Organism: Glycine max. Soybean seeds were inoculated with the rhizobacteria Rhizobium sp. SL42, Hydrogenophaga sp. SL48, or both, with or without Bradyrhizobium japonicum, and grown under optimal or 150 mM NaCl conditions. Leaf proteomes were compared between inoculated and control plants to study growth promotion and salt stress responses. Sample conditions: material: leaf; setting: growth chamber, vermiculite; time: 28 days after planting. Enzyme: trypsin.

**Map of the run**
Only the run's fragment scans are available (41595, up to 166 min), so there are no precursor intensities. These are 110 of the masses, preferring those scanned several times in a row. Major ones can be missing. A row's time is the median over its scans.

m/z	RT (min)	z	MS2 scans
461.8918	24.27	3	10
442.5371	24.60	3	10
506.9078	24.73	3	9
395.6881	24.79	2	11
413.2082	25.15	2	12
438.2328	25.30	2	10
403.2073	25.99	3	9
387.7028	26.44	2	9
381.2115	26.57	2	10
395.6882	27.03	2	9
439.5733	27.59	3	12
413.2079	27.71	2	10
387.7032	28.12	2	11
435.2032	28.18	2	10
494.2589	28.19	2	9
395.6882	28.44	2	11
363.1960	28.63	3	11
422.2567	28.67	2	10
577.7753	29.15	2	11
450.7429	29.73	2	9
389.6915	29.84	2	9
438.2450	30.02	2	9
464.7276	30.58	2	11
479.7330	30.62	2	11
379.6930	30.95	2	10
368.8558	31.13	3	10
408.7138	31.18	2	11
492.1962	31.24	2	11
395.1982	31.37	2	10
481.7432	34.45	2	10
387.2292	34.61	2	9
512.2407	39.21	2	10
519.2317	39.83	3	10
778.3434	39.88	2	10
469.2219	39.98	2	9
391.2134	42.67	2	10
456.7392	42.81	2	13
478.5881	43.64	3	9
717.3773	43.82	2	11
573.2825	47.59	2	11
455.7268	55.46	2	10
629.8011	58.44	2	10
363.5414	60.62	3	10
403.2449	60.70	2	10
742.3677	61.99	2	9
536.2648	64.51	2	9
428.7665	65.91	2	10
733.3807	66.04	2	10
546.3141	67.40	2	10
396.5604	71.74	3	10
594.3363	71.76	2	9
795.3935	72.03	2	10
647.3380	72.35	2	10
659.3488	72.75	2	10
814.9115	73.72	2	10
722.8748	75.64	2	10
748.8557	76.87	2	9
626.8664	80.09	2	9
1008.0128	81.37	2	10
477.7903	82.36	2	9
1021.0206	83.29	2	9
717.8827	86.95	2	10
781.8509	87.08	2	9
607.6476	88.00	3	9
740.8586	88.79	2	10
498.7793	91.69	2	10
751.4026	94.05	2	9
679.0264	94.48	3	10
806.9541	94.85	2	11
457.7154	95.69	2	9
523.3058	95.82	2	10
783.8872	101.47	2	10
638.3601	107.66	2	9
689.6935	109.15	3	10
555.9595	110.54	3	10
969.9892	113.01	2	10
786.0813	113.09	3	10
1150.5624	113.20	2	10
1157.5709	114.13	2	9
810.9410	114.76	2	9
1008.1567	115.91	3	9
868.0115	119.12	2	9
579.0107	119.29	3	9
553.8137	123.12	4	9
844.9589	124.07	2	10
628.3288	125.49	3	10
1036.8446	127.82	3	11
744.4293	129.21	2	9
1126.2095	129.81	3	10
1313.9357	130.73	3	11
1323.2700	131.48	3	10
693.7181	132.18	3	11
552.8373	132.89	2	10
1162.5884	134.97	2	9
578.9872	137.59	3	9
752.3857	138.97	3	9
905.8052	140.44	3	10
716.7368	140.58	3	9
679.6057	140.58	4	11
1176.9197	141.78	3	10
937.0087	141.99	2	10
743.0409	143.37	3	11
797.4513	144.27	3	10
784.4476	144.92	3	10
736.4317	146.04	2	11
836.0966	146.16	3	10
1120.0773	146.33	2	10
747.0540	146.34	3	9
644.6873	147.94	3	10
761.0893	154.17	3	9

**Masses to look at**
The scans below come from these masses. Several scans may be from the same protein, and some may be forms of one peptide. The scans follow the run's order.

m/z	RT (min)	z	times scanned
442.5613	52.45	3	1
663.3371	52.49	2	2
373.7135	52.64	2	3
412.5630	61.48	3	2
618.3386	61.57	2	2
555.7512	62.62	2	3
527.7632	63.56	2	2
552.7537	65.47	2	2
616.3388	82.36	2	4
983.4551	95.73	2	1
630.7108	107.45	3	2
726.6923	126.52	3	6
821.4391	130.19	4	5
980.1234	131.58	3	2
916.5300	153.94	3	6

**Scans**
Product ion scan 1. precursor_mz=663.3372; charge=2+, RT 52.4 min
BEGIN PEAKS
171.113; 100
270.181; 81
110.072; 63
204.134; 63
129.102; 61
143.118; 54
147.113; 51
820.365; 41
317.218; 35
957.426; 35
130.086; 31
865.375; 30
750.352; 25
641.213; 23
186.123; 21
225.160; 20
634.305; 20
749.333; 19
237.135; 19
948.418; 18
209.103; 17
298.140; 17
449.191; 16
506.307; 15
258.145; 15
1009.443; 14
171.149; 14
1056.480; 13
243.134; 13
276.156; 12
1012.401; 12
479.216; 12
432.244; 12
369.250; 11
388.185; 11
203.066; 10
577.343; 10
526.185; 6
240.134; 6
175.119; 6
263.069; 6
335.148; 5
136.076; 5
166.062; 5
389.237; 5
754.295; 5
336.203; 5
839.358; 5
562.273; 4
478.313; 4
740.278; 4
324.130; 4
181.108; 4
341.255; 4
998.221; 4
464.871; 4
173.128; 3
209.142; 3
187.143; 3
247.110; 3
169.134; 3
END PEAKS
First choice: AVVVHADSDDLGK (confidence 99%)
Protein: Superoxide dismutase [Cu-Zn] (SOD1, Q7M1R5)
Matched peaks:
- 171.113: b2
- 270.181: b3
- 110.072: Imm-H
- 204.134: y2
- 129.102: y1-H2O
- 143.118: a2
- 147.113: y1
- 820.365: y8
- 317.218: y3
- 957.426: y9
- 130.086: y1-NH3
- 186.123: y2-H2O
- 634.305: y6
- 749.333: y7
- 237.135: int(VH)
- 209.103: int(HA)
- 506.307: b5
- 479.216: y9++
- 432.244: y4
- 369.250: b4
- 203.066: int(DS)
- 577.343: b6
- 336.203: int(VVH)
- 478.313: a5
- 324.130: int(HAD)
- 181.108: int(HA-CO)
- 341.255: a4

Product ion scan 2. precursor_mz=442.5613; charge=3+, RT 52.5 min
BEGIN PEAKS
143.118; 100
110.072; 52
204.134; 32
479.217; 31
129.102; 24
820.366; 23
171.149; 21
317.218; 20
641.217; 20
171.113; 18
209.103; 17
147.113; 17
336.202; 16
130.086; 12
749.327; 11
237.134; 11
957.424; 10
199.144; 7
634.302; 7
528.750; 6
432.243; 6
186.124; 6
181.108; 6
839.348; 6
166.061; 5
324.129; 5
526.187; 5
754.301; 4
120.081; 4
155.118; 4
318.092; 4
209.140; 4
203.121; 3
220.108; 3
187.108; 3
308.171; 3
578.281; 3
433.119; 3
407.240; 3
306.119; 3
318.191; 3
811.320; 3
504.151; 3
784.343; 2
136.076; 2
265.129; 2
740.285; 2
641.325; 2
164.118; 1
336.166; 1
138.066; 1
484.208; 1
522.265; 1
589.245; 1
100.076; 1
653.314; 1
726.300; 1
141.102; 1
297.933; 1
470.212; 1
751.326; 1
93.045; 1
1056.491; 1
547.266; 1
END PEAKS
Same neutral mass as scan 1, at another charge and at about the same time. The peaks in common include that scan's y2, y3, y4, y6, y7, y8, y9 and y9++.
First choice: AVVVHADSDDLGK (confidence 99%)
Protein: Superoxide dismutase [Cu-Zn] (SOD1, Q7M1R5)
Matched peaks:
- 143.118: a2
- 110.072: Imm-H
- 204.134: y2
- 479.217: y9++
- 129.102: y1-H2O
- 820.366: y8
- 171.149: int(VV-CO)
- 317.218: y3
- 171.113: b2
- 209.103: int(HA)
- 147.113: y1
- 336.202: int(VVH)
- 130.086: y1-NH3
- 749.327: y7
- 237.134: int(VH)
- 957.424: y9
- 199.144: int(VV)
- 634.302: y6
- 528.750: y10++
- 432.243: y4
- 186.124: y2-H2O
- 181.108: int(HA-CO)
- 324.129: int(HAD)
- 318.092: int(DSD)
- 209.140: int(VH-CO)
- 187.108: y2-NH3
- 308.171: int(VHA)
- 578.281: y11++
- 433.119: int(DSDD)
- 407.240: int(VVHA)
- 265.129: y5-H2O++
- 470.212: y9-H2O++
- 1056.491: y10
- 547.266: y5

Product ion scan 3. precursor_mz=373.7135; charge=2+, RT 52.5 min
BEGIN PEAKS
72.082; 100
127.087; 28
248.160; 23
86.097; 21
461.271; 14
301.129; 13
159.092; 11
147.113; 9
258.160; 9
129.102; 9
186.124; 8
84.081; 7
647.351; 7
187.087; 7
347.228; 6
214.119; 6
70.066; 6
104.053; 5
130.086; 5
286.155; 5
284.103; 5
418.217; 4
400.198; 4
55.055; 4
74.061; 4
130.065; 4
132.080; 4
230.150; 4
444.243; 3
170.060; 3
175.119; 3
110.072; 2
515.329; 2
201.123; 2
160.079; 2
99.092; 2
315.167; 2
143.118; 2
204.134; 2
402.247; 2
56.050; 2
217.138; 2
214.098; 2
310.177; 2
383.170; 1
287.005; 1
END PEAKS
First choice: VWGVASK (confidence 30%)
Protein: Uncharacterized protein (GLYMA_18G009600, K7MPA7), if the peptide is right
Matched peaks:
- 72.082: Imm-V
- 461.271: y5
- 159.092: Imm-W
- 147.113: y1
- 258.160: a2
- 129.102: y1-H2O
- 84.081: Imm-K-NH3
- 647.351: y6
- 130.086: y1-NH3
- 286.155: b2
- 444.243: y5-NH3
- 315.167: int(GVAS)

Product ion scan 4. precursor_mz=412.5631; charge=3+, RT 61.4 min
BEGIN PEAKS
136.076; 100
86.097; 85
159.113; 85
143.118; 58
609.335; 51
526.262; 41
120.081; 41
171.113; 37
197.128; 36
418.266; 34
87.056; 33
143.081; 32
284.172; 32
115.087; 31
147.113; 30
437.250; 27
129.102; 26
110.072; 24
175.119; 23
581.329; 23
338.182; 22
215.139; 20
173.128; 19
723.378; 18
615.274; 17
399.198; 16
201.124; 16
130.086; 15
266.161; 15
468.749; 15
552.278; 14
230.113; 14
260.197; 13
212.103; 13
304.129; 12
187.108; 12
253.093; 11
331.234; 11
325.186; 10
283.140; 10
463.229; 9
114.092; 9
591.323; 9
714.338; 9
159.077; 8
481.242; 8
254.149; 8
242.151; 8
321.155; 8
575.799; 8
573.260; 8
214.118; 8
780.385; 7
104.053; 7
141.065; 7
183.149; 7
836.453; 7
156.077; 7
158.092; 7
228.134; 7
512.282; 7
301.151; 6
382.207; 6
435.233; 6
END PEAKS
First choice: VAAASLNPIDHK (confidence 99%)
Protein: Enoyl reductase (ER) domain-containing protein (GLYMA_16G073600, I1MLW9)
Matched peaks:
- 86.097: Imm-L/I
- 143.118: a2
- 609.335: y5
- 171.113: b2
- 87.056: Imm-N
- 284.172: y2
- 147.113: y1
- 129.102: y1-H2O
- 110.072: Imm-H
- 723.378: y6
- 399.198: y3
- 130.086: y1-NH3
- 266.161: y2-H2O
- 230.113: int(AAS)
- 212.103: int(AAS-H2O)
- 325.186: int(LNP)
- 463.229: int(PIDH)
- 591.323: y5-H2O
- 242.151: b3
- 214.118: int(AAA)
- 512.282: y4
- 301.151: int(AAAS)
- 382.207: b5-H2O
Further peaks fit a co-eluting peptide: SVDRDLDVYR, 3+, precursor 413.21. Ions: y1 175.119, b2 187.108, y2 338.182, y3 437.250, y4 552.278, b5 573.260, y6 780.385

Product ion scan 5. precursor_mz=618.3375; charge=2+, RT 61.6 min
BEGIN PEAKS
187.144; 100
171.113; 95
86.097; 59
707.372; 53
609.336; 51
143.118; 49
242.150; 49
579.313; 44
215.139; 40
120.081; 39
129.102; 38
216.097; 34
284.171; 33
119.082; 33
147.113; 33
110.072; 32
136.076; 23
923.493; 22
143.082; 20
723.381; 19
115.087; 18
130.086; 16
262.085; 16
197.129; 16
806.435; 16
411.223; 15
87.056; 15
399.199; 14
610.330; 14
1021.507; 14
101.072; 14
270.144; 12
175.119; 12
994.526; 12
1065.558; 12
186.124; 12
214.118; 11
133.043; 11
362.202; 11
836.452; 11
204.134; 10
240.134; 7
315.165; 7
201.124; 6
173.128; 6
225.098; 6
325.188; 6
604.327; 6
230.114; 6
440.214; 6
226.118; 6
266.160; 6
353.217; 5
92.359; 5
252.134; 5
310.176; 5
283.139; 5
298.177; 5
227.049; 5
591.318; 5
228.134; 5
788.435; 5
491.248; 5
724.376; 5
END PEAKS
The same neutral mass as scan 4, at another charge and at about the same time. Shared peaks include scan 4's b2, b3, y1, y2, y3, y5 and y6.
First choice: VAAASLNPIDHK (confidence 90%)
Protein: Enoyl reductase (ER) domain-containing protein (GLYMA_16G073600, I1MLW9)
Matched peaks:
- 171.113: b2
- 86.097: Imm-L/I
- 707.372: b8-NH3
- 609.336: y5
- 143.118: a2
- 242.150: b3
- 129.102: y1-H2O
- 284.171: y2
- 147.113: y1
- 110.072: Imm-H
- 923.493: y8
- 143.082: int(AA)
- 723.381: y6
- 115.087: int(AA-CO)
- 130.086: y1-NH3
- 87.056: Imm-N
- 399.199: y3
- 994.526: y9
- 1065.558: y10
- 214.118: int(AAA)
- 836.452: y7
- 315.165: int(SLN)
- 201.124: int(SL)
- 173.128: int(SL-CO)
- 325.188: int(LNP)
- 230.114: int(AAS)
- 440.214: int(NPID)
- 266.160: y2-H2O
- 591.318: y5-H2O
- 228.134: int(LN)

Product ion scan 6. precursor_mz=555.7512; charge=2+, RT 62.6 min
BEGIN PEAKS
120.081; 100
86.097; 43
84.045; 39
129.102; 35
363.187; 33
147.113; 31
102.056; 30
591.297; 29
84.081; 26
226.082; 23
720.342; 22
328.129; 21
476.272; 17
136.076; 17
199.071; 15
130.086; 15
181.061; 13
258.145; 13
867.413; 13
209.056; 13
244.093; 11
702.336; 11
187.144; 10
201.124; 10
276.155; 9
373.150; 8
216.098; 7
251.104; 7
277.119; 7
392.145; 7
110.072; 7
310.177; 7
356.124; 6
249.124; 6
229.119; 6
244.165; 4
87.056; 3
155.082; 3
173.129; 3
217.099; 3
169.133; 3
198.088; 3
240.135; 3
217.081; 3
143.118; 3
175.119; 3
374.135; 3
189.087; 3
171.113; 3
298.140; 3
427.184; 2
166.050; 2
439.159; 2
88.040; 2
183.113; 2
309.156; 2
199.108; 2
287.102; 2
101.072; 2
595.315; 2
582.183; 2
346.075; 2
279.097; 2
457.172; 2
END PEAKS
First choice: ENFEDLSEK (confidence 99%)
Protein: Enoyl reductase (ER) domain-containing protein (GLYMA_16G073600, I1MLW9)
Matched peaks:
- 120.081: Imm-F
- 86.097: Imm-L/I
- 84.045: Imm-E-H2O
- 129.102: y1-H2O
- 363.187: y3
- 147.113: y1
- 102.056: a1
- 591.297: y5
- 84.081: Imm-K-NH3
- 226.082: b2-H2O
- 720.342: y6
- 476.272: y4
- 199.071: int(SE-H2O)
- 130.086: y1-NH3
- 258.145: y2-H2O
- 867.413: y7
- 244.093: b2
- 702.336: y6-H2O
- 201.124: int(LS)
- 276.155: y2
- 373.150: b3-H2O
- 216.098: a2
- 277.119: int(FE)
- 392.145: int(FED)
- 249.124: int(FE-CO)
- 229.119: int(DL)
- 87.056: Imm-N
- 173.129: int(LS-CO)
- 217.081: int(SE)
- 374.135: b3-NH3
- 189.087: int(SE-CO)
- 88.040: Imm-D
- 183.113: int(LS-H2O)

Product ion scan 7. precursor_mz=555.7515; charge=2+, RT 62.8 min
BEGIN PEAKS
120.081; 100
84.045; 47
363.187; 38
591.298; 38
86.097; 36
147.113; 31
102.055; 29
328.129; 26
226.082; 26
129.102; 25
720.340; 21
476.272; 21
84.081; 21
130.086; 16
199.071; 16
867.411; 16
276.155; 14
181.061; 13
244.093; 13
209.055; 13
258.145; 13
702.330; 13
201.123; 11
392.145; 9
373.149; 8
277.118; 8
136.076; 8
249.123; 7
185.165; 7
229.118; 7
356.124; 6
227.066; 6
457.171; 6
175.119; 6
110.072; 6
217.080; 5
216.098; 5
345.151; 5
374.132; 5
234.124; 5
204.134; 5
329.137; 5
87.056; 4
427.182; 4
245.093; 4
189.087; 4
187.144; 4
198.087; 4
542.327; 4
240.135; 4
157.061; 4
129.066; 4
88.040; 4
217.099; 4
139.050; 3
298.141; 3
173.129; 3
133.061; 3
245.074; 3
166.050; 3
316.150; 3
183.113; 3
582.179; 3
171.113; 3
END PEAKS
Same precursor as scan 6 and at about the same time. Recurring here: scan 6's b2, y1, y2, y3, y4, y5, y6 and y7.
First choice: ENFEDLSEK (confidence 99%)
Protein: Enoyl reductase (ER) domain-containing protein (GLYMA_16G073600, I1MLW9)
Matched peaks:
- 120.081: Imm-F
- 84.045: Imm-E-H2O
- 363.187: y3
- 591.298: y5
- 86.097: Imm-L/I
- 147.113: y1
- 102.055: a1
- 226.082: b2-H2O
- 129.102: y1-H2O
- 720.340: y6
- 476.272: y4
- 84.081: Imm-K-NH3
- 130.086: y1-NH3
- 199.071: int(SE-H2O)
- 867.411: y7
- 276.155: y2
- 244.093: b2
- 258.145: y2-H2O
- 702.330: y6-H2O
- 201.123: int(LS)
- 392.145: int(FED)
- 373.149: b3-H2O
- 277.118: int(FE)
- 249.123: int(FE-CO)
- 229.118: int(DL)
- 227.066: b2-NH3
- 217.080: int(SE)
- 216.098: a2
- 374.132: b3-NH3
- 87.056: Imm-N
- 189.087: int(SE-CO)
- 88.040: Imm-D
- 298.141: int(DLS-H2O)
- 173.129: int(LS-CO)
- 316.150: int(DLS)
- 183.113: int(LS-H2O)

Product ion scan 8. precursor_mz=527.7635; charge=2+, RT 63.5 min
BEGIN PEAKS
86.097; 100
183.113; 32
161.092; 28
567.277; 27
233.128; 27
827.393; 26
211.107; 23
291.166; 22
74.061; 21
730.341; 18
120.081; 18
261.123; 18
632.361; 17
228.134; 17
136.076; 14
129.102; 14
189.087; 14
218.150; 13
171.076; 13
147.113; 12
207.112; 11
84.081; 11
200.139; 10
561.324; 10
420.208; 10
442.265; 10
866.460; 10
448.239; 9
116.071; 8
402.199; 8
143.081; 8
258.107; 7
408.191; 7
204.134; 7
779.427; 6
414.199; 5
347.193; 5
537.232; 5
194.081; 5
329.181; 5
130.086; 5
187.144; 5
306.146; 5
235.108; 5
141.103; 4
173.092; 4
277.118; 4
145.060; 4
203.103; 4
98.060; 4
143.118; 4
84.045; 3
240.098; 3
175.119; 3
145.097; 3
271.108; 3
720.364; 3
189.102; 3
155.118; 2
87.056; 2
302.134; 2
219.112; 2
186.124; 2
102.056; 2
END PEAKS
First choice: LNPYFESGK (confidence 99%)
Protein: Enoyl reductase (ER) domain-containing protein (GLYMA_16G073600, I1MLW9)
Matched peaks:
- 86.097: Imm-L/I
- 567.277: y5
- 233.128: int(PY-CO)
- 827.393: y7
- 211.107: b2-NH3
- 291.166: y3
- 730.341: y6
- 120.081: Imm-F
- 261.123: int(PY)
- 228.134: b2
- 136.076: Imm-Y
- 129.102: y1-H2O
- 147.113: y1
- 84.081: Imm-K-NH3
- 200.139: a2
- 420.208: y4
- 402.199: y4-H2O
- 408.191: int(PYF)
- 204.134: y2
- 414.199: y7++
- 537.232: int(PYFE)
- 130.086: y1-NH3
- 277.118: int(FE)
- 145.060: int(SG)
- 84.045: Imm-E-H2O
- 87.056: Imm-N
- 186.124: y2-H2O
- 102.056: Imm-E
Further peaks fit a co-eluting peptide: TSSFALTEAK, 2+, precursor 527.78. Ions: b2 189.087, y2 218.150, y3 347.193, y4 448.239, y5 561.324, y6 632.361, y7 779.427, y8 866.460

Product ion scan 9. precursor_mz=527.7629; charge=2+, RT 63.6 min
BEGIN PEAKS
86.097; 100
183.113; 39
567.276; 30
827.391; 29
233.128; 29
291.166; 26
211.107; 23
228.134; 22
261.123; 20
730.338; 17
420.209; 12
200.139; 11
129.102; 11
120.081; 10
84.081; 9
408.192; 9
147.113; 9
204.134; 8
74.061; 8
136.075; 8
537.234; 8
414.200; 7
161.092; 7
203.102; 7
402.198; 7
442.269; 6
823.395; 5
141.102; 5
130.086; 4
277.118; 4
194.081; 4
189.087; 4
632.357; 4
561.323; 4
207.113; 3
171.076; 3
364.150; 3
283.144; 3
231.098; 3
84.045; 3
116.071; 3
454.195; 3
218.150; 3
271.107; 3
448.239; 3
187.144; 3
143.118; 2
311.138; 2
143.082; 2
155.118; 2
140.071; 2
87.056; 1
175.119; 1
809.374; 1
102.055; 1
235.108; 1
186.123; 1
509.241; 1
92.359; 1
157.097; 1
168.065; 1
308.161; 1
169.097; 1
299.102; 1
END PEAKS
The same precursor as scan 8 and at about the same time. The peaks in common include scan 8's y1, y2, y3, y4, y5, y6, y7 and y7++.
First choice: LNPYFESGK (confidence 99%)
Protein: Enoyl reductase (ER) domain-containing protein (GLYMA_16G073600, I1MLW9)
Matched peaks:
- 86.097: Imm-L/I
- 567.276: y5
- 827.391: y7
- 233.128: int(PY-CO)
- 291.166: y3
- 211.107: b2-NH3
- 228.134: b2
- 261.123: int(PY)
- 730.338: y6
- 420.209: y4
- 200.139: a2
- 129.102: y1-H2O
- 120.081: Imm-F
- 84.081: Imm-K-NH3
- 408.192: int(PYF)
- 147.113: y1
- 204.134: y2
- 136.075: Imm-Y
- 537.234: int(PYFE)
- 414.200: y7++
- 402.198: y4-H2O
- 130.086: y1-NH3
- 277.118: int(FE)
- 364.150: int(FES)
- 283.144: int(YF-CO)
- 84.045: Imm-E-H2O
- 311.138: int(YF)
- 87.056: Imm-N
- 102.055: Imm-E
- 186.123: y2-H2O
- 308.161: b3-NH3

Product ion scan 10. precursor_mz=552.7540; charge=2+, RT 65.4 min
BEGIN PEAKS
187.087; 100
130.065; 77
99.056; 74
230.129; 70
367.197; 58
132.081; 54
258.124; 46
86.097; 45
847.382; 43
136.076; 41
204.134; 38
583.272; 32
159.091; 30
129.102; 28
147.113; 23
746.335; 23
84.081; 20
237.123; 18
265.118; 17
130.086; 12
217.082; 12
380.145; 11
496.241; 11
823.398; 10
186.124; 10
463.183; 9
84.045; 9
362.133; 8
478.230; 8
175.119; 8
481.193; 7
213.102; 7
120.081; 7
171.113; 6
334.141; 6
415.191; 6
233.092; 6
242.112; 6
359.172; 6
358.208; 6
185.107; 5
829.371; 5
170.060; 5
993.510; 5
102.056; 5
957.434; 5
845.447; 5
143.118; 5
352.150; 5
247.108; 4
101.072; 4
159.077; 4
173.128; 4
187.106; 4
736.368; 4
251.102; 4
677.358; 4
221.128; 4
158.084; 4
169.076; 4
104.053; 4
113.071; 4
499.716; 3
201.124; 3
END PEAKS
First choice: AWTYSEYGK (confidence 99%)
Protein: Enoyl reductase (ER) domain-containing protein (GLYMA_16G073600, I1MLW9)
Matched peaks:
- 230.129: a2
- 367.197: y3
- 258.124: b2
- 847.382: y7
- 136.076: Imm-Y
- 204.134: y2
- 583.272: y5
- 159.091: Imm-W
- 129.102: y1-H2O
- 147.113: y1
- 746.335: y6
- 84.081: Imm-K-NH3
- 237.123: int(TY-CO)
- 265.118: int(TY)
- 130.086: y1-NH3
- 217.082: int(SE)
- 380.145: int(YSE)
- 496.241: y4
- 186.124: y2-H2O
- 84.045: Imm-E-H2O
- 362.133: int(YSE-H2O)
- 478.230: y4-H2O
- 481.193: int(TYSE)
- 334.141: int(TYS-H2O)
- 415.191: y7-H2O++
- 233.092: int(YS-H2O)
- 359.172: b3
- 829.371: y7-H2O
- 102.056: Imm-E
- 352.150: int(TYS)
- 247.108: int(TY-H2O)
- 187.106: y2-NH3
- 251.102: int(YS)

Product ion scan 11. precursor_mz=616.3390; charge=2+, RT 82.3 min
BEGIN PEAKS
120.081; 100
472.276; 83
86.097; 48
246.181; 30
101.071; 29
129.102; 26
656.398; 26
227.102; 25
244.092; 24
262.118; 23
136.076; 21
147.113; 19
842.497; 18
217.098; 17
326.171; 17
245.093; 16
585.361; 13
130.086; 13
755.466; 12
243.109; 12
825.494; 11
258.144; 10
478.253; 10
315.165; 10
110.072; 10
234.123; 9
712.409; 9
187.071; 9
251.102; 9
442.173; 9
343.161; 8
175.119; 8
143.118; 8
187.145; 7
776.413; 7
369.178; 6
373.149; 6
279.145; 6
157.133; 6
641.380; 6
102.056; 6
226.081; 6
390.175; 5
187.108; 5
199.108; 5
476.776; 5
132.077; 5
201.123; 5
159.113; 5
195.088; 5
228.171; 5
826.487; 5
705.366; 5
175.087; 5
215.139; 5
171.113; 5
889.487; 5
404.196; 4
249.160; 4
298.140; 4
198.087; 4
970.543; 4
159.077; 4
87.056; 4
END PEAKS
First choice: FNQSVALPEVK (confidence 99%)
Protein: Enoyl reductase (ER) domain-containing protein (GLYMA_16G073600, I1MLW9)
Matched peaks:
- 120.081: Imm-F
- 472.276: y4
- 86.097: Imm-L/I
- 246.181: y2
- 101.071: Imm-Q
- 129.102: y1-H2O
- 656.398: y6
- 227.102: int(PE)
- 262.118: b2
- 147.113: y1
- 842.497: y8
- 326.171: int(PEV)
- 245.093: b2-NH3
- 585.361: y5
- 130.086: y1-NH3
- 755.466: y7
- 243.109: int(NQ)
- 258.144: int(SVA)
- 315.165: int(QSV)
- 234.123: a2
- 143.118: int(VA-CO)
- 373.149: b3-NH3
- 102.056: Imm-E
- 390.175: b3
- 187.108: int(SV)
- 199.108: int(PE-CO)
- 476.776: y9-H2O++
- 159.113: int(SV-CO)
- 228.171: y2-H2O
- 171.113: int(VA)
- 87.056: Imm-N

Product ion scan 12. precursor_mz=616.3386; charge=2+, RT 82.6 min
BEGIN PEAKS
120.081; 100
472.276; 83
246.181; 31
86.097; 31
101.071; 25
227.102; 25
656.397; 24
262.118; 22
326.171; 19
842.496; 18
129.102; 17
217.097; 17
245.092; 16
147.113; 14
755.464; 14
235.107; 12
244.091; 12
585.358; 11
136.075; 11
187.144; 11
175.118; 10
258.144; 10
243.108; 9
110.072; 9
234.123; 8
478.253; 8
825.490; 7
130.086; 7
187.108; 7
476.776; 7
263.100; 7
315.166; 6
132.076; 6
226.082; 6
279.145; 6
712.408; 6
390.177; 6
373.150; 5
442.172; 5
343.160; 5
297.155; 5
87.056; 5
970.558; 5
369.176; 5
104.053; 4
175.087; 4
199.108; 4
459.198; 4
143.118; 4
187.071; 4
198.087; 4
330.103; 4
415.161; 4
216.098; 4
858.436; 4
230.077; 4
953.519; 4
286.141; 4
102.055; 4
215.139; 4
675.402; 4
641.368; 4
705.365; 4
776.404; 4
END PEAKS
Same precursor as scan 11 and at about the same time. The peaks in common include scan 11's b3, y1, y2, y4, y5, y6, y7 and y8.
First choice: FNQSVALPEVK (confidence 99%)
Protein: Enoyl reductase (ER) domain-containing protein (GLYMA_16G073600, I1MLW9)
Matched peaks:
- 120.081: Imm-F
- 472.276: y4
- 246.181: y2
- 86.097: Imm-L/I
- 101.071: Imm-Q
- 227.102: int(PE)
- 656.397: y6
- 262.118: b2
- 326.171: int(PEV)
- 842.496: y8
- 129.102: y1-H2O
- 245.092: b2-NH3
- 147.113: y1
- 755.464: y7
- 585.358: y5
- 258.144: int(SVA)
- 243.108: int(NQ)
- 234.123: a2
- 130.086: y1-NH3
- 187.108: int(SV)
- 476.776: y9-H2O++
- 315.166: int(QSV)
- 390.177: b3
- 373.150: b3-NH3
- 297.155: int(QSV-H2O)
- 87.056: Imm-N
- 970.558: y9
- 199.108: int(PE-CO)
- 459.198: b4-H2O
- 198.087: int(QS-H2O)
- 216.098: int(QS)
- 102.055: Imm-E

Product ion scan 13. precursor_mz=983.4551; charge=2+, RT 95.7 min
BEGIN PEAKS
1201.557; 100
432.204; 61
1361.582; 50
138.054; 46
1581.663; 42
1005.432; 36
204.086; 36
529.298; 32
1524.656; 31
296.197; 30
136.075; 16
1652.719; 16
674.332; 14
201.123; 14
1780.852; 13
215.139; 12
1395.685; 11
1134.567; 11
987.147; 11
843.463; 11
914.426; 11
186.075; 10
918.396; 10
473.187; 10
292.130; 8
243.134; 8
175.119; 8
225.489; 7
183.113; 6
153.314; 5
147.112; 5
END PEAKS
First choice: VTLAGYC[+57.0215]PVSEDLEPC[+57.0215]R (confidence 99%)
Protein: Allyl alcohol dehydrogenase-like protein (LOC100780185, K7K4V1)
Matched peaks:
- 1201.557: y10
- 432.204: y3
- 1361.582: y11
- 1581.663: y13
- 1005.432: y8
- 1524.656: y12
- 296.197: b3-H2O
- 136.075: Imm-Y
- 1652.719: y14
- 674.332: y5
- 201.123: b2
- 215.139: int(TL)
- 918.396: y7
- 292.130: int(AGY)
- 243.134: int(LE)
- 175.119: y1
- 183.113: b2-H2O

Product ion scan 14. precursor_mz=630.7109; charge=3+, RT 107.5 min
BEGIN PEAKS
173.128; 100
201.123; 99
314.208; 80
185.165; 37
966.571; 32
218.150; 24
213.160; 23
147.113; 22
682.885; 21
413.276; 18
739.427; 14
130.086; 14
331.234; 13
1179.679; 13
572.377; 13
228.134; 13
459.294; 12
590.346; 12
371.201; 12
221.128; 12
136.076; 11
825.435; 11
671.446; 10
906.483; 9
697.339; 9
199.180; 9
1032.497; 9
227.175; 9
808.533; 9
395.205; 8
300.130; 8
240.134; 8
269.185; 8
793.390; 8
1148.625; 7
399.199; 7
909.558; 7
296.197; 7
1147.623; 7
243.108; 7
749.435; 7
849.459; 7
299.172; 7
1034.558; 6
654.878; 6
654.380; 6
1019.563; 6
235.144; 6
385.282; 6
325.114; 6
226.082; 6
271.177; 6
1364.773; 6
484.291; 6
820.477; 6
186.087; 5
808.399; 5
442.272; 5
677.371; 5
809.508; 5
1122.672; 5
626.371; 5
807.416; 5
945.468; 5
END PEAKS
First choice: SILVLGGAGGVGTHVIQLAK (confidence 99%)
Protein: Enoyl reductase (ER) domain-containing protein (GLYMA_16G073600, I1MLW9)
Matched peaks:
- 173.128: a2
- 201.123: b2
- 314.208: b3
- 185.165: int(LV-CO)
- 966.571: y9
- 218.150: y2
- 213.160: int(LV)
- 147.113: y1
- 682.885: y15++
- 413.276: b4
- 739.427: y16++
- 130.086: y1-NH3
- 331.234: y3
- 1179.679: y12
- 572.377: y5
- 228.134: int(LGG)
- 459.294: y4
- 590.346: y12++
- 671.446: y6
- 199.180: int(IL-CO)
- 227.175: int(IL)
- 395.205: int(VGTH)
- 909.558: y8
- 296.197: b3-H2O
- 243.108: int(GGAG)
- 299.172: int(LGGA)
- 654.878: y14++ M+1
- 654.380: y14++
- 385.282: a4
- 1364.773: y15
- 186.087: int(GGA)
- 1122.672: y11

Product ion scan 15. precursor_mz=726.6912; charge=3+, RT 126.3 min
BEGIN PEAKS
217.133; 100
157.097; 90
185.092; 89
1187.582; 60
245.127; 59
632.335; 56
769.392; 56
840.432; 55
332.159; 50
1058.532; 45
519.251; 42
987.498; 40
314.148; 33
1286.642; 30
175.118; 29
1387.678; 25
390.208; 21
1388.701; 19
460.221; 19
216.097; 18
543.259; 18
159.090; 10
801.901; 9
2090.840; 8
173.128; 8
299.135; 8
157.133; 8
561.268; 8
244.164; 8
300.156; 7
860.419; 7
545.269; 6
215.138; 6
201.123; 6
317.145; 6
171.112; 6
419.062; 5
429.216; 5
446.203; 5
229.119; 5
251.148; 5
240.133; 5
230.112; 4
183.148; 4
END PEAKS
First choice: SPFPFSQTVEAFAHLETNR (confidence 99%)
Protein: Enoyl reductase (ER) domain-containing protein (GLYMA_16G073600, I1MLW9)
Matched peaks:
- 217.133: int(PF-CO)
- 157.097: a2
- 185.092: b2
- 1187.582: y10
- 245.127: int(PF)
- 632.335: y5
- 769.392: y6
- 840.432: y7
- 332.159: b3
- 1058.532: y9
- 519.251: y4
- 987.498: y8
- 314.148: b3-H2O
- 1286.642: y11
- 175.118: y1
- 1387.678: y12
- 390.208: y3
- 460.221: int(PFSQ)
- 216.097: int(SQ)
- 801.901: y14++
- 173.128: int(TV-CO)
- 299.135: int(SQT-H2O)
- 561.268: int(PFSQT)
- 300.156: int(VEA)
- 201.123: int(TV)
- 317.145: int(SQT)
- 429.216: b4
- 229.119: int(VE)
- 251.148: int(HL)
- 230.112: int(QT)

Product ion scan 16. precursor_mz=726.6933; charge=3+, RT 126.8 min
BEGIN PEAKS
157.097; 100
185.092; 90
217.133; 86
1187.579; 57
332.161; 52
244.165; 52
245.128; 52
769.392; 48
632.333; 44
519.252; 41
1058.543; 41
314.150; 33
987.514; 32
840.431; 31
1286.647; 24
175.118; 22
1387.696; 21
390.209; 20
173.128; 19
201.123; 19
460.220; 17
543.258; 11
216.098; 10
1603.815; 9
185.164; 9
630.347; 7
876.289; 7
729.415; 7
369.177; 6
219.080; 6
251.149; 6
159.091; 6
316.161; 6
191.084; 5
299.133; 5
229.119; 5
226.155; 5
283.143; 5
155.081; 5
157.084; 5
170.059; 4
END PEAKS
Same precursor as scan 15 and at about the same time. Shared peaks include scan 15's y4, y5, y6, y7, y9, y10, y11 and y12.
First choice: SPFPFSQTVEAFAHLETNR (confidence 99%)
Protein: Enoyl reductase (ER) domain-containing protein (GLYMA_16G073600, I1MLW9)
Matched peaks:
- 157.097: a2
- 185.092: b2
- 217.133: int(PF-CO)
- 1187.579: y10
- 332.161: b3
- 245.128: int(PF)
- 769.392: y6
- 632.333: y5
- 519.252: y4
- 1058.543: y9
- 314.150: b3-H2O
- 840.431: y7
- 1286.647: y11
- 175.118: y1
- 1387.696: y12
- 390.209: y3
- 173.128: int(TV-CO)
- 201.123: int(TV)
- 460.220: int(PFSQ)
- 216.098: int(SQ)
- 251.149: int(HL)
- 229.119: int(VE)

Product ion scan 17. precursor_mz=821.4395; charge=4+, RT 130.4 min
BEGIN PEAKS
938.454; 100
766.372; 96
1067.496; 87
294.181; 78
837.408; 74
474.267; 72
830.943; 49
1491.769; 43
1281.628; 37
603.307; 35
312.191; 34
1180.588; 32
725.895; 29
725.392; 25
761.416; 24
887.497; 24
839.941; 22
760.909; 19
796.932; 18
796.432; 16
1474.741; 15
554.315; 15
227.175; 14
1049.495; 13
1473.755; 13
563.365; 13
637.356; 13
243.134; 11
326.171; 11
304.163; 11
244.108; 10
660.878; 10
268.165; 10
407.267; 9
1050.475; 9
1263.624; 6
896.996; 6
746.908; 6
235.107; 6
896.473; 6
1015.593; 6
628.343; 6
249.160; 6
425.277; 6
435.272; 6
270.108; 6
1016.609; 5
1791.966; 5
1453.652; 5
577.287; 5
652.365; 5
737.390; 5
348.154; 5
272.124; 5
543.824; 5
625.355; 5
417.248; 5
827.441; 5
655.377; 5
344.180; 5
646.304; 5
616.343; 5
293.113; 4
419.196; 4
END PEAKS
First choice: LLAHKPQNLSFAEAASLPLTLETAYEGLER (confidence 99%)
Protein: Enoyl reductase (ER) domain-containing protein (GLYMA_16G073600, I1MLW9)
Matched peaks:
- 938.454: y8
- 766.372: y6
- 1067.496: y9
- 294.181: int(PLT-H2O)
- 837.408: y7
- 474.267: y4
- 830.943: b16-H2O++
- 1491.769: y13
- 1281.628: y11
- 603.307: y5
- 312.191: int(PLT)
- 1180.588: y10
- 725.895: b13++ M+1
- 725.392: b13++
- 761.416: b14++ M+1
- 887.497: b17-H2O++
- 839.941: b16++
- 760.909: b14++
- 796.932: b15++ M+1
- 796.432: b15++
- 1474.741: y13-NH3
- 554.315: int(PLTLE)
- 227.175: b2
- 1049.495: y9-H2O
- 1473.755: y13-H2O
- 563.365: b5
- 243.134: int(LE)
- 326.171: int(TLE-H2O)
- 304.163: y2
- 660.878: b12++
- 1050.475: y9-NH3
- 1263.624: y11-H2O
- 235.107: int(SF)
- 896.473: b17++
- 1015.593: b9
- 425.277: int(LPLT)
- 435.272: b4
- 1791.966: b17
- 652.365: b12-NH3++
- 737.390: y13-H2O++
- 348.154: int(FAE)
- 272.124: int(AEA)
- 625.355: b11++
- 417.248: y3
- 344.180: int(TLE)
- 616.343: b11-H2O++
- 293.113: int(YE)

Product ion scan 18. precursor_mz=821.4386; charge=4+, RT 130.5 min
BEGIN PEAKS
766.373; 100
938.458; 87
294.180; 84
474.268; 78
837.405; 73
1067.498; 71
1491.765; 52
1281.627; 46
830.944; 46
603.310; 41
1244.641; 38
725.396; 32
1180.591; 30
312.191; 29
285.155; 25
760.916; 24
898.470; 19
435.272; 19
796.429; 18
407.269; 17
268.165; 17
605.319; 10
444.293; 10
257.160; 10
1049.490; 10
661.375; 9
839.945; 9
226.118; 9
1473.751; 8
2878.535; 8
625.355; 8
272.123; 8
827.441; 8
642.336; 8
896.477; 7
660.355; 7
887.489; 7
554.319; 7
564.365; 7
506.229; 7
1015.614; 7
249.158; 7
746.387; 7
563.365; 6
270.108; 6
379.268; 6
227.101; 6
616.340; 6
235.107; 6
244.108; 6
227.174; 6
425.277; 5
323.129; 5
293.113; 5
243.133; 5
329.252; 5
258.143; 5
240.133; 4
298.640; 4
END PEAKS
Same precursor as scan 17 and at about the same time. The peaks in common include that scan's y5, y6, y7, y8, y9, y10, y11 and y13.
First choice: LLAHKPQNLSFAEAASLPLTLETAYEGLER (confidence 99%)
Protein: Enoyl reductase (ER) domain-containing protein (GLYMA_16G073600, I1MLW9)
Matched peaks:
- 766.373: y6
- 938.458: y8
- 294.180: int(PLT-H2O)
- 474.268: y4
- 837.405: y7
- 1067.498: y9
- 1491.765: y13
- 1281.627: y11
- 830.944: b16-H2O++
- 603.310: y5
- 725.396: b13++
- 1180.591: y10
- 312.191: int(PLT)
- 760.916: b14++
- 435.272: b4
- 796.429: b15++
- 1049.490: y9-H2O
- 839.945: b16++
- 226.118: int(PQ)
- 1473.751: y13-H2O
- 625.355: b11++
- 272.123: int(AEA)
- 896.477: b17++
- 887.489: b17-H2O++
- 554.319: int(PLTLE)
- 1015.614: b9
- 746.387: y13++
- 563.365: b5
- 235.107: int(SF)
- 227.174: b2
- 425.277: int(LPLT)
- 293.113: int(YE)
- 243.133: int(LE)

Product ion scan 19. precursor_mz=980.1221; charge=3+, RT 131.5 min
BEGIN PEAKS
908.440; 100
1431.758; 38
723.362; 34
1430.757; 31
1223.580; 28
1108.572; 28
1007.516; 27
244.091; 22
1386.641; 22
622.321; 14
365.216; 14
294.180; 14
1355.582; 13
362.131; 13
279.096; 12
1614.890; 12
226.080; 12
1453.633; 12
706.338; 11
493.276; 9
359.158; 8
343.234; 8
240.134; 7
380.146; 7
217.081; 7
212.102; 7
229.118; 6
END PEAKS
First choice: ENFEDLSEKFDVVYDTVGQTEQAFK (confidence 99%)
Protein: Enoyl reductase (ER) domain-containing protein (GLYMA_16G073600, I1MLW9)
Matched peaks:
- 908.440: y8
- 723.362: y6
- 1223.580: y11
- 1108.572: y10
- 1007.516: y9
- 244.091: b2
- 1386.641: y12
- 622.321: y5
- 365.216: y3
- 294.180: y2
- 362.131: int(YDT-H2O)
- 279.096: int(YD)
- 226.080: b2-H2O
- 1453.633: b12
- 706.338: y6-NH3
- 493.276: y4
- 380.146: int(YDT)
- 217.081: int(SE)
- 229.118: int(DL)

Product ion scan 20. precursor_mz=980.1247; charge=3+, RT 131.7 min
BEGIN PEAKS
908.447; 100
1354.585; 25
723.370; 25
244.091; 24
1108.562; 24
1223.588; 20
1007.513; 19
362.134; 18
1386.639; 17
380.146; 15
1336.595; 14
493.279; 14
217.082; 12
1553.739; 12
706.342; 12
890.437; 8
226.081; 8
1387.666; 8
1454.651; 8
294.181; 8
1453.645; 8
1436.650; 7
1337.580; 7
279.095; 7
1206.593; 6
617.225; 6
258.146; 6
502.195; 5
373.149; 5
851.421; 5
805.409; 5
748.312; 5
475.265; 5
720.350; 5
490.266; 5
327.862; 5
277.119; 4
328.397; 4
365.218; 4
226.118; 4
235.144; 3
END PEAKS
The same precursor as scan 19 and at about the same time. The peaks in common include that scan's y3, y4, y6, y8, y9, y10, y11 and y12.
First choice: ENFEDLSEKFDVVYDTVGQTEQAFK (confidence 99%)
Protein: Enoyl reductase (ER) domain-containing protein (GLYMA_16G073600, I1MLW9)
Matched peaks:
- 908.447: y8
- 1354.585: b11
- 723.370: y6
- 244.091: b2
- 1108.562: y10
- 1223.588: y11
- 1007.513: y9
- 362.134: int(YDT-H2O)
- 1386.639: y12
- 380.146: int(YDT)
- 493.279: y4
- 217.082: int(SE)
- 706.342: y6-NH3
- 890.437: y8-H2O
- 226.081: b2-H2O
- 1454.651: b12 M+1
- 294.181: y2
- 1453.645: b12
- 279.095: int(YD)
- 617.225: b5-H2O
- 258.146: int(EK)
- 502.195: b4-H2O
- 373.149: b3-H2O
- 851.421: y7
- 748.312: b6
- 475.265: y4-H2O
- 490.266: int(KFDV)
- 277.119: int(FE)
- 365.218: y3

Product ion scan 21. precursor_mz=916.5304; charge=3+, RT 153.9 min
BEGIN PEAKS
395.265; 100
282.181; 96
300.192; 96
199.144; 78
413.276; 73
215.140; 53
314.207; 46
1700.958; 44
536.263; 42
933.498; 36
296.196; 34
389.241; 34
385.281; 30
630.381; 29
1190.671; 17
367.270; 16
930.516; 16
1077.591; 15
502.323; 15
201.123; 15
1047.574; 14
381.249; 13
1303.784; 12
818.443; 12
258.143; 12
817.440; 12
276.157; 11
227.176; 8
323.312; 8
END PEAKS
First choice: VVTIVPPGFHPAILFILSTDGAILEK (confidence 90%)
Protein: Enoyl reductase (ER) domain-containing protein (GLYMA_16G073600, I1MLW9)
Matched peaks:
- 395.265: b4-H2O
- 282.181: b3-H2O
- 300.192: b3
- 199.144: b2
- 413.276: b4
- 215.140: int(TI)
- 314.207: int(VTI)
- 536.263: int(PPGFH)
- 933.498: y9
- 296.196: int(VTI-H2O)
- 389.241: y3
- 385.281: a4
- 630.381: y6
- 502.323: y4
- 201.123: int(VT)
- 258.143: y2-H2O
- 276.157: y2
- 227.176: int(IL)

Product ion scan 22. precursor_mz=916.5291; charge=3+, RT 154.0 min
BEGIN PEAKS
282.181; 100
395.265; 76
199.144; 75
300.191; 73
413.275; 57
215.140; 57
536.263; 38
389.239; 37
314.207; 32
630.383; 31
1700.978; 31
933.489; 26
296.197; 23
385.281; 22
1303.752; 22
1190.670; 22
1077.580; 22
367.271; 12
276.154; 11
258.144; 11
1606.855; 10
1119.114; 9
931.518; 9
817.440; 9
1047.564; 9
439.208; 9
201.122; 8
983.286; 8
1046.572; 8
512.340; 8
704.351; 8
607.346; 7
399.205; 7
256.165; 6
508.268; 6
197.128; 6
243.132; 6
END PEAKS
The same precursor as scan 21 and at about the same time. Recurring here: that scan's b2, b3, b4, y2, y3, y6 and y9.
First choice: VVTIVPPGFHPAILFILSTDGAILEK (confidence 90%)
Protein: Enoyl reductase (ER) domain-containing protein (GLYMA_16G073600, I1MLW9)
Matched peaks:
- 282.181: b3-H2O
- 395.265: b4-H2O
- 199.144: b2
- 300.191: b3
- 413.275: b4
- 215.140: int(TI)
- 536.263: int(PPGFH)
- 389.239: y3
- 314.207: int(VTI)
- 630.383: y6
- 1700.978: y16
- 933.489: y9
- 296.197: int(VTI-H2O)
- 385.281: a4
- 276.154: y2
- 258.144: y2-H2O
- 439.208: int(PGFH)
- 201.122: int(VT)
- 1046.572: y10
- 512.340: b5
- 399.205: int(PPGF)
- 197.128: int(VP)
- 243.132: int(LE)

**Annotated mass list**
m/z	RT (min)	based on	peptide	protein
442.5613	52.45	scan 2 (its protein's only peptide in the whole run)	AVVVHADSDDLGK	SOD1 (rests on one peptide)
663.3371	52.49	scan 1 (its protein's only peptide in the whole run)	AVVVHADSDDLGK	SOD1 (rests on one peptide)
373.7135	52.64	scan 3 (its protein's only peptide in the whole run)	VWGVASK (only a guess)	Uncharacterized protein (K7MPA7), if the peptide is right (rests on one peptide)
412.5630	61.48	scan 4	VAAASLNPIDHK	Enoyl reductase (ER) domain-containing protein (I1MLW9)
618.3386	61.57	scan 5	VAAASLNPIDHK	Enoyl reductase (ER) domain-containing protein (I1MLW9)
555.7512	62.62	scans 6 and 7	ENFEDLSEK	Enoyl reductase (ER) domain-containing protein (I1MLW9)
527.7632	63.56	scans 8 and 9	LNPYFESGK	Enoyl reductase (ER) domain-containing protein (I1MLW9)
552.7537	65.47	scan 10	AWTYSEYGK	Enoyl reductase (ER) domain-containing protein (I1MLW9)
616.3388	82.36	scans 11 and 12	FNQSVALPEVK	Enoyl reductase (ER) domain-containing protein (I1MLW9)
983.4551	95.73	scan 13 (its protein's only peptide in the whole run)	VTLAGYC[+57.0215]PVSEDLEPC[+57.0215]R	Allyl alcohol dehydrogenase-like protein (K7K4V1) (rests on one peptide)
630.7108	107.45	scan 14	SILVLGGAGGVGTHVIQLAK	Enoyl reductase (ER) domain-containing protein (I1MLW9)
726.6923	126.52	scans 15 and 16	SPFPFSQTVEAFAHLETNR	Enoyl reductase (ER) domain-containing protein (I1MLW9)
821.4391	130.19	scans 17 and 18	LLAHKPQNLSFAEAASLPLTLETAYEGLER	Enoyl reductase (ER) domain-containing protein (I1MLW9)
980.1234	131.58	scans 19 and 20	ENFEDLSEKFDVVYDTVGQTEQAFK	Enoyl reductase (ER) domain-containing protein (I1MLW9)
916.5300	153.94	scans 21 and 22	VVTIVPPGFHPAILFILSTDGAILEK	Enoyl reductase (ER) domain-containing protein (I1MLW9)

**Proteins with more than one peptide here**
- Scans 4, 5, 6, 7, 8, 9, 10, 11, 12, 14, 15, 16, 17, 18, 19, 20, 21 and 22: 10 peptides of Enoyl reductase (ER) domain-containing protein (GLYMA_16G073600, I1MLW9). These scans cover residues 12-20, 27-37, 45-56, 125-154, 162-181, 215-239, 247-281 and 290-308 of its 319 residues.